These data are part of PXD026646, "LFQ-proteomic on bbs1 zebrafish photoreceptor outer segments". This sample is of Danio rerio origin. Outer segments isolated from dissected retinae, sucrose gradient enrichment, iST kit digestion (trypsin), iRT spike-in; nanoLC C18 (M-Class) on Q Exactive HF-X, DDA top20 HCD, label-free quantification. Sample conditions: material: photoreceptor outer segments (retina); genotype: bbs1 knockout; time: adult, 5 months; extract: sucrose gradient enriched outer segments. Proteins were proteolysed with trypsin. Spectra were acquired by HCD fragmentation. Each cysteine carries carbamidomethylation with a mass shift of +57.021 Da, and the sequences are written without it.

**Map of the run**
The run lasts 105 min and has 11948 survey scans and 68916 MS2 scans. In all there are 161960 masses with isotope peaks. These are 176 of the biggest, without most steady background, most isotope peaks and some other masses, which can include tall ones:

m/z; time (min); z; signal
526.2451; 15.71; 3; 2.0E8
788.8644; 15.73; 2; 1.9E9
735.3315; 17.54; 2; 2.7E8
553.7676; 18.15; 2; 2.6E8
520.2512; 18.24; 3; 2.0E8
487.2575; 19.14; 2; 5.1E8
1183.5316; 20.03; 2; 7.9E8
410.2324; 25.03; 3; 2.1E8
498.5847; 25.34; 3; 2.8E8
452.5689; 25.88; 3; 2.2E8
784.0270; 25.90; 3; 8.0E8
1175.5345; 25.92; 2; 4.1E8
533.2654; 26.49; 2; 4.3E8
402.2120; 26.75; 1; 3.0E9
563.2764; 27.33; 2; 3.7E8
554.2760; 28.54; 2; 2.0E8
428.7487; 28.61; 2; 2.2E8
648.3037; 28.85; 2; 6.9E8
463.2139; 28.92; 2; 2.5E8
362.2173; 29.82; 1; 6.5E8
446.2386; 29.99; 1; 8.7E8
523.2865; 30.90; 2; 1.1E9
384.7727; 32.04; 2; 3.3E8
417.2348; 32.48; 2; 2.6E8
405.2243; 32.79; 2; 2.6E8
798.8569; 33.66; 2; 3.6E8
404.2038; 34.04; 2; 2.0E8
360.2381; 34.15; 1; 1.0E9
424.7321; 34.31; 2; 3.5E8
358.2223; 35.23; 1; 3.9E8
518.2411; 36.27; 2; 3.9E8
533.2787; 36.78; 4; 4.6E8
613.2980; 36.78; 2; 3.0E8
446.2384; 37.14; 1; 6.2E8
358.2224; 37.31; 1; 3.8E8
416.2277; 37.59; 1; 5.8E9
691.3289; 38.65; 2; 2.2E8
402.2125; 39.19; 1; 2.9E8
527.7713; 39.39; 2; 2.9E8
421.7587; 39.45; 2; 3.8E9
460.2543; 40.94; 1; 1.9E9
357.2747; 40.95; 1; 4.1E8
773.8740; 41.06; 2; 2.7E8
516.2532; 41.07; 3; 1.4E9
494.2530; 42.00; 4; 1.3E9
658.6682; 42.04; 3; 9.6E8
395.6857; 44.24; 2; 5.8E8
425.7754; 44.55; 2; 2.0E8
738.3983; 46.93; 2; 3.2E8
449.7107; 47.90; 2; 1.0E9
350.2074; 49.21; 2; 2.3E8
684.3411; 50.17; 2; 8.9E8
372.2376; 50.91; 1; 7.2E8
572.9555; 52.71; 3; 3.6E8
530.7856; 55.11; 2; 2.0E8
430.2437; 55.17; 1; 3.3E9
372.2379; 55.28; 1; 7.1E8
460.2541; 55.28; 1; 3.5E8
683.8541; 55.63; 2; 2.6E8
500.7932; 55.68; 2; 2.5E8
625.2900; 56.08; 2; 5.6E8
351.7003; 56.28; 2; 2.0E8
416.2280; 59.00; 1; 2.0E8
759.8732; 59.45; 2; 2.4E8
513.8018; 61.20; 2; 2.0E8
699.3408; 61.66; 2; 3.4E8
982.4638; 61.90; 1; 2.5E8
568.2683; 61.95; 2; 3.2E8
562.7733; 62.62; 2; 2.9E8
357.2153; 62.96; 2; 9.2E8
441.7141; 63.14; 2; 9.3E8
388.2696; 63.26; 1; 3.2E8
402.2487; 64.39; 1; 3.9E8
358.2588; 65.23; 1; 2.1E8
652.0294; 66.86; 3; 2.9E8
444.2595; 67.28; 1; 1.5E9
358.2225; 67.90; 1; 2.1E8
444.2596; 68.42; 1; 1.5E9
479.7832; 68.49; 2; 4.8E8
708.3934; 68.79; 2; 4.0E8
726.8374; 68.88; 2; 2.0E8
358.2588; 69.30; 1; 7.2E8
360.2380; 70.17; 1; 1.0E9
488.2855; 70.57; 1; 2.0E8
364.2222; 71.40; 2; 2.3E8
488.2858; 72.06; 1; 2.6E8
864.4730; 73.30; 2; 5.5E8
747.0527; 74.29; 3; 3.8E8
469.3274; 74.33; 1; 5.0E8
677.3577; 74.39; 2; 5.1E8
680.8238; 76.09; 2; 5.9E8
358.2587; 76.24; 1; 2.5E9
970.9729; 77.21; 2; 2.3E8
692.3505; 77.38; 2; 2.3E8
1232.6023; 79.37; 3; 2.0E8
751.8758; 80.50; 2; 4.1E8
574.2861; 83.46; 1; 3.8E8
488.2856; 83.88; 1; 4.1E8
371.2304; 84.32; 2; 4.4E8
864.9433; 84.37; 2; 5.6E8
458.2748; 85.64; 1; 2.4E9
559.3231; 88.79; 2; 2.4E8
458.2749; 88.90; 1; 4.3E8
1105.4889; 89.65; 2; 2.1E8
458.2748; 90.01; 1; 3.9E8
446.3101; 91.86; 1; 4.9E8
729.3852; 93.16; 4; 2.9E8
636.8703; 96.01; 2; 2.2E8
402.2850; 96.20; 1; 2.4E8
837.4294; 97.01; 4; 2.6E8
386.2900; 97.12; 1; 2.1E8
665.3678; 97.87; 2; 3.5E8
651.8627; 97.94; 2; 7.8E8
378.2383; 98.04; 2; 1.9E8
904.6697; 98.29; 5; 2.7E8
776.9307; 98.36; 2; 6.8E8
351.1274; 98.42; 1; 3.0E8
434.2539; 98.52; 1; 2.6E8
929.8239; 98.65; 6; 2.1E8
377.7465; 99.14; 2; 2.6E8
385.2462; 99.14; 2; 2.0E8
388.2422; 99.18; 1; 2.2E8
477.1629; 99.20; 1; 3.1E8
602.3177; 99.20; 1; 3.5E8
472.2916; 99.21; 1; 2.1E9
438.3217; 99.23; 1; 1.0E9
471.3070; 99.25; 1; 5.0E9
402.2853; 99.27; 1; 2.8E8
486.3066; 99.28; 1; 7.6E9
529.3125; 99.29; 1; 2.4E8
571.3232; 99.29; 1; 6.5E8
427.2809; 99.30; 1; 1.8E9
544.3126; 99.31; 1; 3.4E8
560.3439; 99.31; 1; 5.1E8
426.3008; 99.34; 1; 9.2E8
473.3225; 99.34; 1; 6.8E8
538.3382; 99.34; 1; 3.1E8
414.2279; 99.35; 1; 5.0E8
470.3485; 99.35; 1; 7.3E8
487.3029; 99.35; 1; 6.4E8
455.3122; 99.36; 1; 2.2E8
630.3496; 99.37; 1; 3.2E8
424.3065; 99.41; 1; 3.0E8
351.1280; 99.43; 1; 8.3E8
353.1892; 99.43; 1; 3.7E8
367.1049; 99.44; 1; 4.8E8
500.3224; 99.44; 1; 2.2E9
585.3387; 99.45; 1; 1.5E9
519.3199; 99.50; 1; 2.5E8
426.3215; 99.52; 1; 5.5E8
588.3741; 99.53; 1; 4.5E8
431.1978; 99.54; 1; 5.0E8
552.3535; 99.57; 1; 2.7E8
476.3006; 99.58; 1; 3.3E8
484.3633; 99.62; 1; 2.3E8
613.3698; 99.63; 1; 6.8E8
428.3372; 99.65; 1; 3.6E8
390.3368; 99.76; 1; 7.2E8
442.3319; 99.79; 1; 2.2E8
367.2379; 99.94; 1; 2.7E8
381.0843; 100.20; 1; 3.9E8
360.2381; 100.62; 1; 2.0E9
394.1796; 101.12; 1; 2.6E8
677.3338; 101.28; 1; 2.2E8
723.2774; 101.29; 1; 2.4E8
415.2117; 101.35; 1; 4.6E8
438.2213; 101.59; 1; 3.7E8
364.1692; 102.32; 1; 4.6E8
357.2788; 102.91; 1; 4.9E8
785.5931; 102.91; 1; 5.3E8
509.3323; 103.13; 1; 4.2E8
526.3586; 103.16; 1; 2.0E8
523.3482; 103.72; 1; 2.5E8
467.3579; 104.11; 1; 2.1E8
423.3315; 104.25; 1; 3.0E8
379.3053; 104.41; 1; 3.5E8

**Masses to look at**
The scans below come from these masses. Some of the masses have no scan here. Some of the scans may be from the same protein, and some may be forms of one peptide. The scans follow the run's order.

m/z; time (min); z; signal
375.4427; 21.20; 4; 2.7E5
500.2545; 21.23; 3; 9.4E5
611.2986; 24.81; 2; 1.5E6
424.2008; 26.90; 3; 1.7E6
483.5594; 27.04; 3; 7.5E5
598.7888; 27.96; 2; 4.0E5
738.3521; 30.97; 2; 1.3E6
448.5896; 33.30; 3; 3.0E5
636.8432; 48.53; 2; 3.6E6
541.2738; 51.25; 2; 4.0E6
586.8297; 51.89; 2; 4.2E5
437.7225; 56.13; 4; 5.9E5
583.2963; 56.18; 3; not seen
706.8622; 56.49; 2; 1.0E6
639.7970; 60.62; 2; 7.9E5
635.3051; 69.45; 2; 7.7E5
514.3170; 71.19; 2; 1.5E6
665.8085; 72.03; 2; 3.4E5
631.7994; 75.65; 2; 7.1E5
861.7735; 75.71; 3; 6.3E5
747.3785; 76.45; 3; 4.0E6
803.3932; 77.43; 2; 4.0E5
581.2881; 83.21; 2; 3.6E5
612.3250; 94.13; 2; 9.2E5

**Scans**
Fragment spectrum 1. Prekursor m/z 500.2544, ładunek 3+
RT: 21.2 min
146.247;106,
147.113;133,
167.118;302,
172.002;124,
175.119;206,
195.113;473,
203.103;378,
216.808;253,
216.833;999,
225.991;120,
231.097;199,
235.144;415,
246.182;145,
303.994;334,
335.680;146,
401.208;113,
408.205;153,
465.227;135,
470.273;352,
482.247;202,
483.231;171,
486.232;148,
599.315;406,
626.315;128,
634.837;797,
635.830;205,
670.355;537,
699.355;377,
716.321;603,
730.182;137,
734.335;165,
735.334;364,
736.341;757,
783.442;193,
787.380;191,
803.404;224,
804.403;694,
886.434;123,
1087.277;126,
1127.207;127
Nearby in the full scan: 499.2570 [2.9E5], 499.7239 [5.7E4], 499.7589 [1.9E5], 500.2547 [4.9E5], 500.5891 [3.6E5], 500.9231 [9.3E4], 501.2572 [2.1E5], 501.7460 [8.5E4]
Explained peaks: y1 +K at 147.113, y2 +V at 246.182, y4 +SH at 470.273, y5 +E at 599.315, y6 +A at 670.355, y6^2 at 335.680, y7 +L at 783.442, y11^2 at 634.837, y12^2 +E at 699.355, b2 +TE at 231.097, b6 at 716.321, y11-NH3^2 at 626.315, a2 at 203.103, internal-EERA at 486.232
Ranked matches:
1. TEERAELAESHVK (confidence 99%)
From: Tropomyosin 3 (tpm3, A0A2R8Q650)

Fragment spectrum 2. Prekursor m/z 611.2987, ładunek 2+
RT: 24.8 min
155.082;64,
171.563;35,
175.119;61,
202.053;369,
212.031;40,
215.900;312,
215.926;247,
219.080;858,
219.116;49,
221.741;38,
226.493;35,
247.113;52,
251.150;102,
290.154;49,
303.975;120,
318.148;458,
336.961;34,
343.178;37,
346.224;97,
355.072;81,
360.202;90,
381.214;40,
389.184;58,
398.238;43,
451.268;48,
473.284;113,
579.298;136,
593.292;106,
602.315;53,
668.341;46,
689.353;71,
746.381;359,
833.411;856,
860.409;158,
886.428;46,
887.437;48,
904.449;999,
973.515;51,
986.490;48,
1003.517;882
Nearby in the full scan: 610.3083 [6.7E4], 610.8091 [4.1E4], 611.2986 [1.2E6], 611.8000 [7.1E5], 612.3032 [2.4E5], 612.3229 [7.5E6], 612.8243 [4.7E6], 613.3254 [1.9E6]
Explained peaks: y1 +R at 175.119, y3 +GQ at 360.202, y4 +L at 473.284, y6 +SE at 689.353, y7 +G at 746.381, y8 +S at 833.411, y9 +A at 904.449, y10 +V at 1003.517, b2 +AM(ox) at 219.080, b3 +V at 318.148, b4 +A at 389.184, y10-NH3 at 986.490, b2-CH4SO at 155.082, a3 at 290.154, prec-CH4SO^2 at 579.298, internal-M(ox)V-CO at 219.116, internal-M(ox)V at 247.113
Ranked matches:
1. AM(ox)VASGSELGQR (confidence 99%)
From: Adenylate kinase 2, mitochondrial (ak2, Q1L8L9)

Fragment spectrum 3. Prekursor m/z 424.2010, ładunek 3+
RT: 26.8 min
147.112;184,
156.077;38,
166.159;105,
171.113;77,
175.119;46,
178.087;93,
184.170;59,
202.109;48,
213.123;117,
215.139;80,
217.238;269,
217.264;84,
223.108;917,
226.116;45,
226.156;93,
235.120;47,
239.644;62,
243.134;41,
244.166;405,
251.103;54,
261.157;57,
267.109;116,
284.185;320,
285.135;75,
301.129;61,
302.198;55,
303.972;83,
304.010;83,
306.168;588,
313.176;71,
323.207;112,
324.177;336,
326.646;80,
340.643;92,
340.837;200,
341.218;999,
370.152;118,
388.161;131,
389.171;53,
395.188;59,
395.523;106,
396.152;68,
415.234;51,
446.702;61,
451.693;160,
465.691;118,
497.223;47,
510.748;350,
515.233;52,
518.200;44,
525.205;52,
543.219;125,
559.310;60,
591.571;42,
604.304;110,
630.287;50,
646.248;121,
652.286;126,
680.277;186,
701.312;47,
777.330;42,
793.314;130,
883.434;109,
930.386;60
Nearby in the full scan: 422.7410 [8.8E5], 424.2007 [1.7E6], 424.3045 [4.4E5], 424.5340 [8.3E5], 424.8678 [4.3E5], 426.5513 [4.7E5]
Explained peaks: y1 +K at 147.112, y2 +P at 244.166, y3 +P at 341.218, y3^2 at 171.113, y4^2 +H at 239.644, y5^2 +F at 313.176, y7 +EE at 883.434, y8^2 +H at 510.748, y8^3 at 340.837, y9^3 +Y at 395.188, b2 +SY at 251.103, b3 +H at 388.161, b5 +EE at 646.248, b6 +F at 793.314, b7^2 +H at 465.691, y2-H2O at 226.156, y3-H2O at 323.207, b3-H2O at 370.152, a2 at 223.108, internal-HP at 235.120, internal-HE at 267.109, internal-FH at 285.135, internal-YH at 301.129, internal-HEE at 396.152, internal-HEEF at 543.219
Ranked matches:
1. SYHEEFHPPK (confidence 99%)
From: Adenylate kinase 2, mitochondrial (ak2, Q1L8L9)

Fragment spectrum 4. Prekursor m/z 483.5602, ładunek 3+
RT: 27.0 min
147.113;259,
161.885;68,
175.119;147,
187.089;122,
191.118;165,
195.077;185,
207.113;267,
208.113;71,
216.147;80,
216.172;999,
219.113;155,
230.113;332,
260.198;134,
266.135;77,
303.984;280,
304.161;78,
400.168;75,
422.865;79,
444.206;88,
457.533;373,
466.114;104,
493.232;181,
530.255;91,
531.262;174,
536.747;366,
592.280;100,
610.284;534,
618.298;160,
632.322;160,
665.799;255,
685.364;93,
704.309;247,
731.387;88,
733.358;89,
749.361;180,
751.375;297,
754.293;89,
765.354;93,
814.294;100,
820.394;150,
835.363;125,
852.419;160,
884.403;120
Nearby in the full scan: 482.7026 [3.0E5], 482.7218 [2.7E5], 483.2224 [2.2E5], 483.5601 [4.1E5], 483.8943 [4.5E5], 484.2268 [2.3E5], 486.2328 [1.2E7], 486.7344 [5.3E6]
Explained peaks: y1 +K at 147.113, y2 +L at 260.198, y5 +DEQ at 632.322, y7 +DH at 884.403, y8^2 +T at 493.232, y9^2 +S at 536.747, y10^2 +F at 610.284, b2 +TQ at 230.113, y6-H2O at 751.375, y11-NH3^2 at 665.799, b7-H2O^2 at 400.168
Ranked matches:
1. TQFSTDHDEQLK (confidence 99%)
From: Phytanoyl-CoA dioxygenase domain-containing protein 1 (phyhd1, Q5U3U0)

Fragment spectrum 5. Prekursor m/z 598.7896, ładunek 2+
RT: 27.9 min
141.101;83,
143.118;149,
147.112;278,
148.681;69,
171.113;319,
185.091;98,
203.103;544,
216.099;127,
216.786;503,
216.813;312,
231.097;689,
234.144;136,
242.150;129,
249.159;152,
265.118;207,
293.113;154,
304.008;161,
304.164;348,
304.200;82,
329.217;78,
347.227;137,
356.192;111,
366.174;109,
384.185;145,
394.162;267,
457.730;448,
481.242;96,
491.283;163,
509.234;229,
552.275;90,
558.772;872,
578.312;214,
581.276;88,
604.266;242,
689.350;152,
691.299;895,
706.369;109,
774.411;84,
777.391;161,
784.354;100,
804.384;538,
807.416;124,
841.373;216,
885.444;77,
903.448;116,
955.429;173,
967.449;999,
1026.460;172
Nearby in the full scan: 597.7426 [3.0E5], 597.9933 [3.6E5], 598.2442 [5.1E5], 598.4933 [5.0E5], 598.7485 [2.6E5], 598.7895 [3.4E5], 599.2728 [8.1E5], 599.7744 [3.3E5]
Explained peaks: y1 +K at 147.112, y2 +S at 234.144, y3 +I at 347.227, y7 at 784.354, y8 +G at 841.373, y9 +N at 955.429, y10 +A at 1026.460, b2 +VA at 171.113, b3 +A at 242.150, b4 +N at 356.192, y3-H2O at 329.217, a2 at 143.118
Ranked matches:
1. VAANGGGYCISK (confidence 99%)
From: Retinol dehydrogenase 5 (rdh5, Q4V8Y1)
Likely co-fragmented peptide: TEYLSNADER, 2+, precursor 599.27. Ions: b2 at 231.097, b3 at 394.162, y5 at 604.266, y6 at 691.299, y7 at 804.384, y8 at 967.449

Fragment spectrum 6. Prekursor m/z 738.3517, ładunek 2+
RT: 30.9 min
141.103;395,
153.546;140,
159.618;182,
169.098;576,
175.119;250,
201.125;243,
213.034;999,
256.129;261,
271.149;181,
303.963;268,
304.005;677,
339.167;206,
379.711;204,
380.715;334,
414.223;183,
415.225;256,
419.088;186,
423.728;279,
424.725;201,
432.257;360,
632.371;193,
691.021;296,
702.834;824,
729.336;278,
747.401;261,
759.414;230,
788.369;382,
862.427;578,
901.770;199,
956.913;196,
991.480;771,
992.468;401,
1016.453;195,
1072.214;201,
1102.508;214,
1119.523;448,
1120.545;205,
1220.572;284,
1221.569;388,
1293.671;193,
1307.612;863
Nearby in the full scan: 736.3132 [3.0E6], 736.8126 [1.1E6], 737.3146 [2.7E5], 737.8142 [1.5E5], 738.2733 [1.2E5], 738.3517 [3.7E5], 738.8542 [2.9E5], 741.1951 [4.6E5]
Explained peaks: y1 +R at 175.119, y4 +SGI at 432.257, y6 +TV at 632.371, y7 +D at 747.401, y8 +D at 862.427, y9 +E at 991.480, y10 +Q at 1119.523, y11 +T at 1220.572, y12 +S at 1307.612, y13^2 +P at 702.834, b2 +AP at 169.098, b3 +S at 256.129, y4-NH3 at 415.225, y10-NH3 at 1102.508, b4-H2O at 339.167, a2 at 141.103, prec-H2O^2 at 729.336, internal-TV at 201.125, y11 iso1 at 1221.569
Ranked matches:
1. APSTQEDDTVSGIR (confidence 99%)
From: Adenylate kinase 2, mitochondrial (ak2, Q1L8L9)

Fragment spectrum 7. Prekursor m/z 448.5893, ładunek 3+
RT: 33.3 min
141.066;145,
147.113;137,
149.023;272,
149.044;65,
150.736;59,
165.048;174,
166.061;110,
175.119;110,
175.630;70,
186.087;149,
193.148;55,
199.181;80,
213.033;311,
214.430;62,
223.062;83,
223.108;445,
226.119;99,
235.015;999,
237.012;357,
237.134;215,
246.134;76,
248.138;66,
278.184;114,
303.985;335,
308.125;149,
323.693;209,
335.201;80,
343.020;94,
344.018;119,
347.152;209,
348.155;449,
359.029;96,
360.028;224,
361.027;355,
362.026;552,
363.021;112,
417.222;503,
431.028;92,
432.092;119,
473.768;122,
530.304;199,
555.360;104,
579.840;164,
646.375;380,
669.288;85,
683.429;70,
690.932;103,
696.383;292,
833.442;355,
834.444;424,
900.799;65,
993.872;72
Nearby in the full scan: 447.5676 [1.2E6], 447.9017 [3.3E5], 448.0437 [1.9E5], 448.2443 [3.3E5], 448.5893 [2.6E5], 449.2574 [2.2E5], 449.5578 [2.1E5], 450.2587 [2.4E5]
Explained peaks: y1 +R at 175.119, y6 at 696.383, y7 +H at 833.442, y7^2 at 417.222, y8^2 +I at 473.768, y9^2 +L at 530.304, y10^2 +V at 579.840, b3 +GGA at 186.087, b9 at 834.444
Ranked matches:
1. GGAVLIHGEVVHR (confidence 99%)
From: Phytanoyl-CoA dioxygenase domain-containing protein 1 (phyhd1, Q5U3U0)

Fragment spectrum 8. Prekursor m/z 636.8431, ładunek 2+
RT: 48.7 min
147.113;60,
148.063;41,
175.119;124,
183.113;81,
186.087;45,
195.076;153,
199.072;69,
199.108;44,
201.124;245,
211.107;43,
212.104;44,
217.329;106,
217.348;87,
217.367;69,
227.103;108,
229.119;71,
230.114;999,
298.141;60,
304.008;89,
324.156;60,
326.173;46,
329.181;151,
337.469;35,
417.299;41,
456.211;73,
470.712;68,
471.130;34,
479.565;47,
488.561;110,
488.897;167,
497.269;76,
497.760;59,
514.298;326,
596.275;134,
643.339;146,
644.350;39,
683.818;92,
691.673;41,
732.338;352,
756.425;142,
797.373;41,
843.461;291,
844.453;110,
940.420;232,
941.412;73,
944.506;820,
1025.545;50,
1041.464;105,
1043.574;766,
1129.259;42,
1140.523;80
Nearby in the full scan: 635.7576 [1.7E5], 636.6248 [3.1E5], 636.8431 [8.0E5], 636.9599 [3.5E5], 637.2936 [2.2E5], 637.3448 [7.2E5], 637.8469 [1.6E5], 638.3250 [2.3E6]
Explained peaks: y1 +R at 175.119, y4 +PIE at 514.298, y5 +E at 643.339, y6 +L at 756.425, y7 +S at 843.461, y8 +T at 944.506, y9 +V at 1043.574, b2 +TQ at 230.114, b3 +V at 329.181, y4-NH3 at 497.269, b2-H2O at 212.104, internal-VT-H2O at 183.113, internal-EP-CO at 199.108, internal-VT at 201.124, internal-EP at 227.103
Ranked matches:
1. TQVTSLEPIER (confidence 99%)
From: Retinol dehydrogenase 5 (rdh5, Q4V8Y1)

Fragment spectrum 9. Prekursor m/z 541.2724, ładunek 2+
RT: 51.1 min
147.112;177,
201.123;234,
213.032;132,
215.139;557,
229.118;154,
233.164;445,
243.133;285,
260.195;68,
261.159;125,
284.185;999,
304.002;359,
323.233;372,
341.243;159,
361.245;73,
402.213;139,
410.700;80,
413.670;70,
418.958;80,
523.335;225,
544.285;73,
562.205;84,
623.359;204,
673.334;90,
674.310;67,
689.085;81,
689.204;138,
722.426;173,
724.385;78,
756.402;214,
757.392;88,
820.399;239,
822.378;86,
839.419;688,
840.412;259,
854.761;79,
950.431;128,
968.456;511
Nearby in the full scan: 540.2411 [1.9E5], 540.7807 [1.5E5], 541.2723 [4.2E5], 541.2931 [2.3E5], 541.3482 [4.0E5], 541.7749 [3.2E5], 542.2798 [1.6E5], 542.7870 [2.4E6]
Explained peaks: y1 +K at 147.112, y2 +L at 260.195, y3 +T at 361.245, y6 +FES at 724.385, y7 +D at 839.419, y8 +E at 968.456, b2 +IE at 243.133, y7-NH3 at 822.378, y8-H2O at 950.431, a2 at 215.139
Ranked matches:
1. IEDFESTLK (confidence 85%)
2. other (confidence 15%)
From: Retinol dehydrogenase 5 (rdh5, Q4V8Y1)

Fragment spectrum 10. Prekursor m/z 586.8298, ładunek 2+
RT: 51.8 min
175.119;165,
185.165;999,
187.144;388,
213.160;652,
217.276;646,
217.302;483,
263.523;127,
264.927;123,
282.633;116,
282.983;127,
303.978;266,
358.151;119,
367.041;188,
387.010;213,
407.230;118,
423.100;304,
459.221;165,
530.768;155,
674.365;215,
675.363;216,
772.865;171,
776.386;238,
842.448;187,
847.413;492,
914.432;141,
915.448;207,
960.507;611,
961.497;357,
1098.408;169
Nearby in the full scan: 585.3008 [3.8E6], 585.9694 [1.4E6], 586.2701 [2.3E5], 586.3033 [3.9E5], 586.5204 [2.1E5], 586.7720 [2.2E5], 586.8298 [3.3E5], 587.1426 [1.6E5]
Explained peaks: none made
Ranked matches: unassigned

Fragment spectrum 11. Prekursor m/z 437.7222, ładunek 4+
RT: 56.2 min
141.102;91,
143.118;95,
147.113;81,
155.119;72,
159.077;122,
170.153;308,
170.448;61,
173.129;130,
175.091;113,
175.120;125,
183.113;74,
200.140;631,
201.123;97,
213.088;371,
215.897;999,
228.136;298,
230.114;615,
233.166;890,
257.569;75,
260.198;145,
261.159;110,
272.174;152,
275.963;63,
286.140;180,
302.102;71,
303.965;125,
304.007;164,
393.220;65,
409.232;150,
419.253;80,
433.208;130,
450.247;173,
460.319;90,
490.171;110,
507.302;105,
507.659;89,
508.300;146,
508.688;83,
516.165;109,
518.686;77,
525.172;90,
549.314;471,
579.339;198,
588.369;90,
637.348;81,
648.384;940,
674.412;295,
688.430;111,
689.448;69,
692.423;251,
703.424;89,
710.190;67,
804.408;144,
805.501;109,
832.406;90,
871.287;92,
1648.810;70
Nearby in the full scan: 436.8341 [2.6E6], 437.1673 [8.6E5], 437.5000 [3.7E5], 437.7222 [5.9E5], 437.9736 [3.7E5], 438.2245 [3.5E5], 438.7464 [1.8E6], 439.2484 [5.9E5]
Explained peaks: y1 +R at 175.120, y2 +P at 272.174, y3 +H at 409.232, y4 +V at 508.300, y5 +A at 579.339, y6 +L at 692.423, y7 +L at 805.501, y9^2 +HA at 507.302, y11^2 +ME at 637.348, y14 +TNC at 1648.810, b2 +VT at 201.123, b2-H2O at 183.113, a2 at 173.129
Ranked matches:
1. VTNCMEHALLAVHPR (confidence 99%)
From: Retinol dehydrogenase 5 (rdh5, Q4V8Y1)

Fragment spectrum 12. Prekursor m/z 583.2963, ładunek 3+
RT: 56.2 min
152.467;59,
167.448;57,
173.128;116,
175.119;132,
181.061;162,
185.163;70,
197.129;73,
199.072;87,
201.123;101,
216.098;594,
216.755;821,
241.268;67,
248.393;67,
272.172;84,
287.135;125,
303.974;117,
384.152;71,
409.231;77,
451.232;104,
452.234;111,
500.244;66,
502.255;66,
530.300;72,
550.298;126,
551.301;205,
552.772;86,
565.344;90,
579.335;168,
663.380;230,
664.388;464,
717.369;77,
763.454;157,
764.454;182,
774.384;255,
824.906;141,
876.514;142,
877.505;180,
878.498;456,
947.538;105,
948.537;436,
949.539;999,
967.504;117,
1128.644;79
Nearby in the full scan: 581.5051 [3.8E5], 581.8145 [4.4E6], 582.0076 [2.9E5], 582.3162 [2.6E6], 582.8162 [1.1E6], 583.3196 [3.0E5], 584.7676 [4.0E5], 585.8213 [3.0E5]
The same neutral mass as scan 11, at another charge and at about the same time. Recurring here: that scan's b2, y1, y2, y3 and y5.
Explained peaks: y1 +R at 175.119, y2 +P at 272.172, y3 +H at 409.231, y5 +AV at 579.335, y13^2 at 774.384, y14^2 +T at 824.906, b2 +VT at 201.123, a2 at 173.128
Ranked matches:
1. VTNCMEHALLAVHPR (confidence 90%)
From: Retinol dehydrogenase 5 (rdh5, Q4V8Y1)
Likely co-fragmented peptide: SQANVIVFER, 2+, precursor 581.81. Ions: b2 at 216.098, b3 at 287.135, y3 at 451.232, b5 at 500.244, y4 at 550.298, y5 at 663.380, y8 at 947.538

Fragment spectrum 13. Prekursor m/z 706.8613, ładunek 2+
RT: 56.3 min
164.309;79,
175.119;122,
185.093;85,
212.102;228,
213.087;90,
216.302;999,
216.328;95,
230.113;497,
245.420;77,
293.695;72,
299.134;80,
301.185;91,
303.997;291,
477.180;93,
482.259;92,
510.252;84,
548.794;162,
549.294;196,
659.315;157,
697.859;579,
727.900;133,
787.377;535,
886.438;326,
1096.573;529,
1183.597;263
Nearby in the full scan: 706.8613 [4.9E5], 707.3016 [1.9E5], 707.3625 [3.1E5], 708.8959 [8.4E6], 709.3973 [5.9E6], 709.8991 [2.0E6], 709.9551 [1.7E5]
Explained peaks: y1 +R at 175.119, y5 at 659.315, y6 +Q at 787.377, y7 +V at 886.438, y9 +PL at 1096.573, y9^2 at 548.794, y10 +S at 1183.597, b2 +QT at 230.113, b2-H2O at 212.102, b2-NH3 at 213.087, b3-H2O at 299.134, b5-NH3 at 510.252, prec-H2O^2 at 697.859, internal-SP at 185.093, y9^2 iso1 at 549.294
Ranked matches:
1. QTSPLVQYYSAR (confidence 99%)
From: Adenylate kinase 2, mitochondrial (ak2, Q1L8L9)

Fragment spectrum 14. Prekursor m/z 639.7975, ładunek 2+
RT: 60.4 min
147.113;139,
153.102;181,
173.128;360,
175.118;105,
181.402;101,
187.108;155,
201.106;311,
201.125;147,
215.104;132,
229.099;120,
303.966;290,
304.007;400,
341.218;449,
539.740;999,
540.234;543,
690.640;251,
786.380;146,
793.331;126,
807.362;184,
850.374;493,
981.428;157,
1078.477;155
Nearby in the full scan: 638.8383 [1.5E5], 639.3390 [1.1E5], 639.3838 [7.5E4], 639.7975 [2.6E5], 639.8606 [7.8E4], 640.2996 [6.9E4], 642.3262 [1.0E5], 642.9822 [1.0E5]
Explained peaks: y1 +K at 147.113, y7 at 850.374, y8 +M at 981.428, y9 +P at 1078.477, y9^2 at 539.740, b2 +SL at 201.125, y7-CH4SO at 786.380, a2 at 173.128
Ranked matches:
1. SLPMGPSEWM(ox)K (confidence 90%)
From: Retinol dehydrogenase 5 (rdh5, Q4V8Y1)

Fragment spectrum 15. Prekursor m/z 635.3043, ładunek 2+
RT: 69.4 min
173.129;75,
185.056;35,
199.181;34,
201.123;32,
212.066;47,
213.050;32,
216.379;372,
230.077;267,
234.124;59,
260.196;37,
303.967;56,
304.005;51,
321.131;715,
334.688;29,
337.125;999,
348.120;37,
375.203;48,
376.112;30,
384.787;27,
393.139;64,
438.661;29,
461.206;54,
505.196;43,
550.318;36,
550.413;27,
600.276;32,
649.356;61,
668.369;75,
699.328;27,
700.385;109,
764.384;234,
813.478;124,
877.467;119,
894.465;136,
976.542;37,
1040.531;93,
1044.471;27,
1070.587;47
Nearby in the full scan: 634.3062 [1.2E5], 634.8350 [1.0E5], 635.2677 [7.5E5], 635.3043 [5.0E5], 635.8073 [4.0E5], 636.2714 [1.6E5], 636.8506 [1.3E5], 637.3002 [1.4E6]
Explained peaks: y2 +LK at 260.196, y5 +LM(ox)E at 649.356, y6 +D at 764.384, y7 +I at 877.467, y8 +Y at 1040.531, b2 +DN at 230.077, b3 +Y at 393.139, y6-CH4SO at 700.385, b2-H2O at 212.066, b2-NH3 at 213.050, b3-NH3 at 376.112, internal-DLM(ox)E at 505.196
Ranked matches:
1. DNYIDLM(ox)ELK (confidence 99%)
From: EF-hand domain family, member D2 (efhd2, Q1LVD7)

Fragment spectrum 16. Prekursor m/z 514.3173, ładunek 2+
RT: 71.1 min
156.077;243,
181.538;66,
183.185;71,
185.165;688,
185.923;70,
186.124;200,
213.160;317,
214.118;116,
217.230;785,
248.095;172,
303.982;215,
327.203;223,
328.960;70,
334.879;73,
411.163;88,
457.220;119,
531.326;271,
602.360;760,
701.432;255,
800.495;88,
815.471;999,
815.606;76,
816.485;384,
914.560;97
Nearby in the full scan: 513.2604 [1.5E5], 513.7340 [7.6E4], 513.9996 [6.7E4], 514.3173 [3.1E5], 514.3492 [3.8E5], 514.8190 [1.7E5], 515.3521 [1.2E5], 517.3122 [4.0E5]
Explained peaks: y5 at 531.326, y6 +A at 602.360, y7 +V at 701.432, y8 +N at 815.471, b2 +IV at 213.160, b3 +N at 327.203, a2 at 185.165, internal-VN-CO at 186.124, internal-VN at 214.118
Ranked matches:
1. IVNVASVLGR (confidence 99%)
From: Retinol dehydrogenase 5 (rdh5, Q4V8Y1)

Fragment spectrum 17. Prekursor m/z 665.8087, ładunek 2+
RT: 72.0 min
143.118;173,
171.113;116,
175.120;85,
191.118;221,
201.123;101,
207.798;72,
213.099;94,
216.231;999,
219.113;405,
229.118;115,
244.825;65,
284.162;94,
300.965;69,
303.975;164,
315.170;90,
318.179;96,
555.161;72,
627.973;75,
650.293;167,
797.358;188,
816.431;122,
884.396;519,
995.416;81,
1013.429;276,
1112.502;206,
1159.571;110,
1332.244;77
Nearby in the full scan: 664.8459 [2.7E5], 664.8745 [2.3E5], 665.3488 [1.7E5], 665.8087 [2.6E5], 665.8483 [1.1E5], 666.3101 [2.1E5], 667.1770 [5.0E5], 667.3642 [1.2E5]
Explained peaks: y1 +R at 175.120, y5 at 650.293, y6 +F at 797.358, y7 +S at 884.396, y8 +E at 1013.429, y9 +V at 1112.502, b2 +FA at 219.113, b3 +V at 318.179, y8-H2O at 995.416, a2 at 191.118, internal-AV-CO at 143.118, internal-AV at 171.113, internal-VE-CO at 201.123, internal-VE at 229.118
Ranked matches:
1. FAVESFSDCLR (confidence 99%)
From: Retinol dehydrogenase 5 (rdh5, Q4V8Y1)

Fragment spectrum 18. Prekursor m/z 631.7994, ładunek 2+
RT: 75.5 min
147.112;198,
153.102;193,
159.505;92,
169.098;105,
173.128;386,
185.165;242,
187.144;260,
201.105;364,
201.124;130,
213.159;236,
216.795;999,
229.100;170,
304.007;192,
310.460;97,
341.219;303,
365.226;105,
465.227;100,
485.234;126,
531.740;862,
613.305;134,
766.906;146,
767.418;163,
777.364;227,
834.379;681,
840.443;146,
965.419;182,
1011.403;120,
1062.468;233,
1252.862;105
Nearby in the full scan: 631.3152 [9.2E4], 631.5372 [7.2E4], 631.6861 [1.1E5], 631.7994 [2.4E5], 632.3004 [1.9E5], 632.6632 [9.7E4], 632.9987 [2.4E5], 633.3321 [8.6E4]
Compared with scan 14, this peptide measures about 16.00 Da lighter. Recurring here: that scan's b2 and y1. Shifted by that mass, divided by the ion's charge: that scan's y7 to 834.379, y8 to 965.419, y9 to 1062.468, y9^2 to 531.740.
Explained peaks: y1 +K at 147.112, y6 at 777.364, y7 +G at 834.379, y8 +M at 965.419, y9 +P at 1062.468, y9^2 at 531.740, b2 +SL at 201.124, a2 at 173.128
Ranked matches:
1. SLPMGPSEWMK (confidence 99%)
From: Retinol dehydrogenase 5 (rdh5, Q4V8Y1)

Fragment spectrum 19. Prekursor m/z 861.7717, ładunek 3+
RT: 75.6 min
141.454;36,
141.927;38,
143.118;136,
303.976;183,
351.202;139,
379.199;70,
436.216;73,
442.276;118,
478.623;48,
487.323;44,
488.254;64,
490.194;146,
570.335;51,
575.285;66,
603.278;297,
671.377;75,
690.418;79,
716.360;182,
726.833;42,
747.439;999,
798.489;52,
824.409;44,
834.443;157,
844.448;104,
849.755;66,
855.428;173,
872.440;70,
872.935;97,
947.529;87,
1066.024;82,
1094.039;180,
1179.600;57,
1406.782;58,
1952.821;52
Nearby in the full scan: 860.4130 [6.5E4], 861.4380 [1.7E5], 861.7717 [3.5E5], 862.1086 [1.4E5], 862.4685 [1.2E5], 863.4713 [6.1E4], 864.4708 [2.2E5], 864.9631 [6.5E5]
Explained peaks: y4 at 442.276, y5 +Q at 570.335, y6 +T at 671.377, y7 +Y at 834.443, y8 +L at 947.529, y15^2 at 872.440, y20^2 at 1094.039, b4-NH3 at 379.199, b5-NH3 at 436.216, prec-H2O^3 at 855.428, y15^2 iso1 at 872.935
Ranked matches:
1. QPGIGGEVTPHQDATFLYTQPLGR isolated at M+1 (confidence 90%)
From: Phytanoyl-CoA dioxygenase domain-containing protein 1 (phyhd1, Q5U3U0)

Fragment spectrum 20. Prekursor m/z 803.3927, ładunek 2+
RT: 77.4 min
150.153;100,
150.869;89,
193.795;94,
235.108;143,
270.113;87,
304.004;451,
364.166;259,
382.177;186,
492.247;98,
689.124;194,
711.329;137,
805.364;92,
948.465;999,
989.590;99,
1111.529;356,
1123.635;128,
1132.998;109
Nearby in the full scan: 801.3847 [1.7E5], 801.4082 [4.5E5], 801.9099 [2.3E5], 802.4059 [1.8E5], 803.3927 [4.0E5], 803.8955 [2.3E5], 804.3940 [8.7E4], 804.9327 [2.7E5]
Explained peaks: y9 at 948.465, y10 +Y at 1111.529, b2 +FS at 235.108, b3 +F at 382.177, b3-H2O at 364.166
Ranked matches:
1. FSFLYPTDSSQSVK (confidence 90%)
From: Protein FAM168A isoform X1 (fam168a, A0A8M2BKV9)

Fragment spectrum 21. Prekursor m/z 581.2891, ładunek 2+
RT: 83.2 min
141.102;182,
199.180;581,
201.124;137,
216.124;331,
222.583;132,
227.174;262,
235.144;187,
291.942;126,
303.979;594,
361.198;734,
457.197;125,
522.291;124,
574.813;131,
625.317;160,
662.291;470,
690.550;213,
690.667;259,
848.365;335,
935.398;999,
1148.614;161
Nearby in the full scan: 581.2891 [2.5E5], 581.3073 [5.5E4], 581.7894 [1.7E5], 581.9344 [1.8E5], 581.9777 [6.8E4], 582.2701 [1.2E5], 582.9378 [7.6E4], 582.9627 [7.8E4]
Explained peaks: y2 +WR at 361.198, y5 +ADD at 662.291, y6 +W at 848.365, y7 +S at 935.398, b2 +LL at 227.174, a2 at 199.180, internal-LS at 201.124
Ranked matches:
1. LLSWADDWR (confidence 99%)
From: 5'(3')-deoxyribonucleotidase, mitochondrial (nt5m, A0AC58GWI5)

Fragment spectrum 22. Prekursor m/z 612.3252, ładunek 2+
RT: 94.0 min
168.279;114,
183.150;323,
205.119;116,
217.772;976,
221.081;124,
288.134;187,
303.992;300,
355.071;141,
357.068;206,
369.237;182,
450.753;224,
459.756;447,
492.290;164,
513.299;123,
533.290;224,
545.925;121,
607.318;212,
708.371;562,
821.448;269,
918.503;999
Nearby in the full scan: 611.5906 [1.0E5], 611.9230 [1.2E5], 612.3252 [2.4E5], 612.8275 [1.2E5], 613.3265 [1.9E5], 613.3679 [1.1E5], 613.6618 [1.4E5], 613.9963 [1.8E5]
Explained peaks: y4 at 492.290, y5 +D at 607.318, y6 +T at 708.371, y7 +L at 821.448, y8 +P at 918.503, y8^2 at 459.756, y9^2 +F at 533.290, y8-H2O^2 at 450.753, b3-H2O at 288.134
Ranked matches:
1. GTFPLTDFIGR (confidence 99%)
From: Phytanoyl-CoA dioxygenase domain-containing protein 1 (phyhd1, Q5U3U0)

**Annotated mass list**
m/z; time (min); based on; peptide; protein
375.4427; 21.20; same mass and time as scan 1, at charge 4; TEERAELAESHVK; tpm3
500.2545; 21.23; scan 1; TEERAELAESHVK; tpm3
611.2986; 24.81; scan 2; AM(ox)VASGSELGQR; ak2
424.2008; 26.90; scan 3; SYHEEFHPPK; ak2
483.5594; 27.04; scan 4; TQFSTDHDEQLK; phyhd1
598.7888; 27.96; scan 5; VAANGGGYCISK; rdh5
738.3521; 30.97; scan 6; APSTQEDDTVSGIR; ak2
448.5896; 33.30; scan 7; GGAVLIHGEVVHR; phyhd1
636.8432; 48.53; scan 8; TQVTSLEPIER; rdh5
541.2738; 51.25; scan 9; IEDFESTLK; rdh5
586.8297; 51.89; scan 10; not assigned; -
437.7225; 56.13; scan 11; VTNCMEHALLAVHPR; rdh5
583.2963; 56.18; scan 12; VTNCMEHALLAVHPR; rdh5
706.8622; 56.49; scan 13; QTSPLVQYYSAR; ak2
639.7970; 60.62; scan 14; SLPMGPSEWM(ox)K; rdh5
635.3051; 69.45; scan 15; DNYIDLM(ox)ELK; efhd2
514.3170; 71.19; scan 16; IVNVASVLGR; rdh5
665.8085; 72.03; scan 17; FAVESFSDCLR; rdh5
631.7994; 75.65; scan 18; SLPMGPSEWMK; rdh5
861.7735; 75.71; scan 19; QPGIGGEVTPHQDATFLYTQPLGR isolated at M+1; phyhd1
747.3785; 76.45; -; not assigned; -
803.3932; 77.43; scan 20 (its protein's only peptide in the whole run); FSFLYPTDSSQSVK; fam168a (rests on one peptide)
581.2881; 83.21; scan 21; LLSWADDWR; nt5m
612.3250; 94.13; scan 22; GTFPLTDFIGR; phyhd1

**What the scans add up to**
- Scans 2, 3, 6 and 13: 4 peptides of Adenylate kinase 2, mitochondrial (ak2, Q1L8L9). These scans cover residues 2-15, 54-65, 153-162 and 195-206 of its 241 residues.
- Scans 4, 7, 19 and 22: 4 peptides of Phytanoyl-CoA dioxygenase domain-containing protein 1 (phyhd1, Q5U3U0). These scans cover residues 51-62, 146-169, 208-218 and 235-247 of its 291 residues.
- Scans 5, 8, 9, 11, 12, 14, 16, 17 and 18: 7 peptides of Retinol dehydrogenase 5 (rdh5, Q4V8Y1). These scans cover residues 126-145, 169-201, 221-231 and 275-289 of its 328 residues.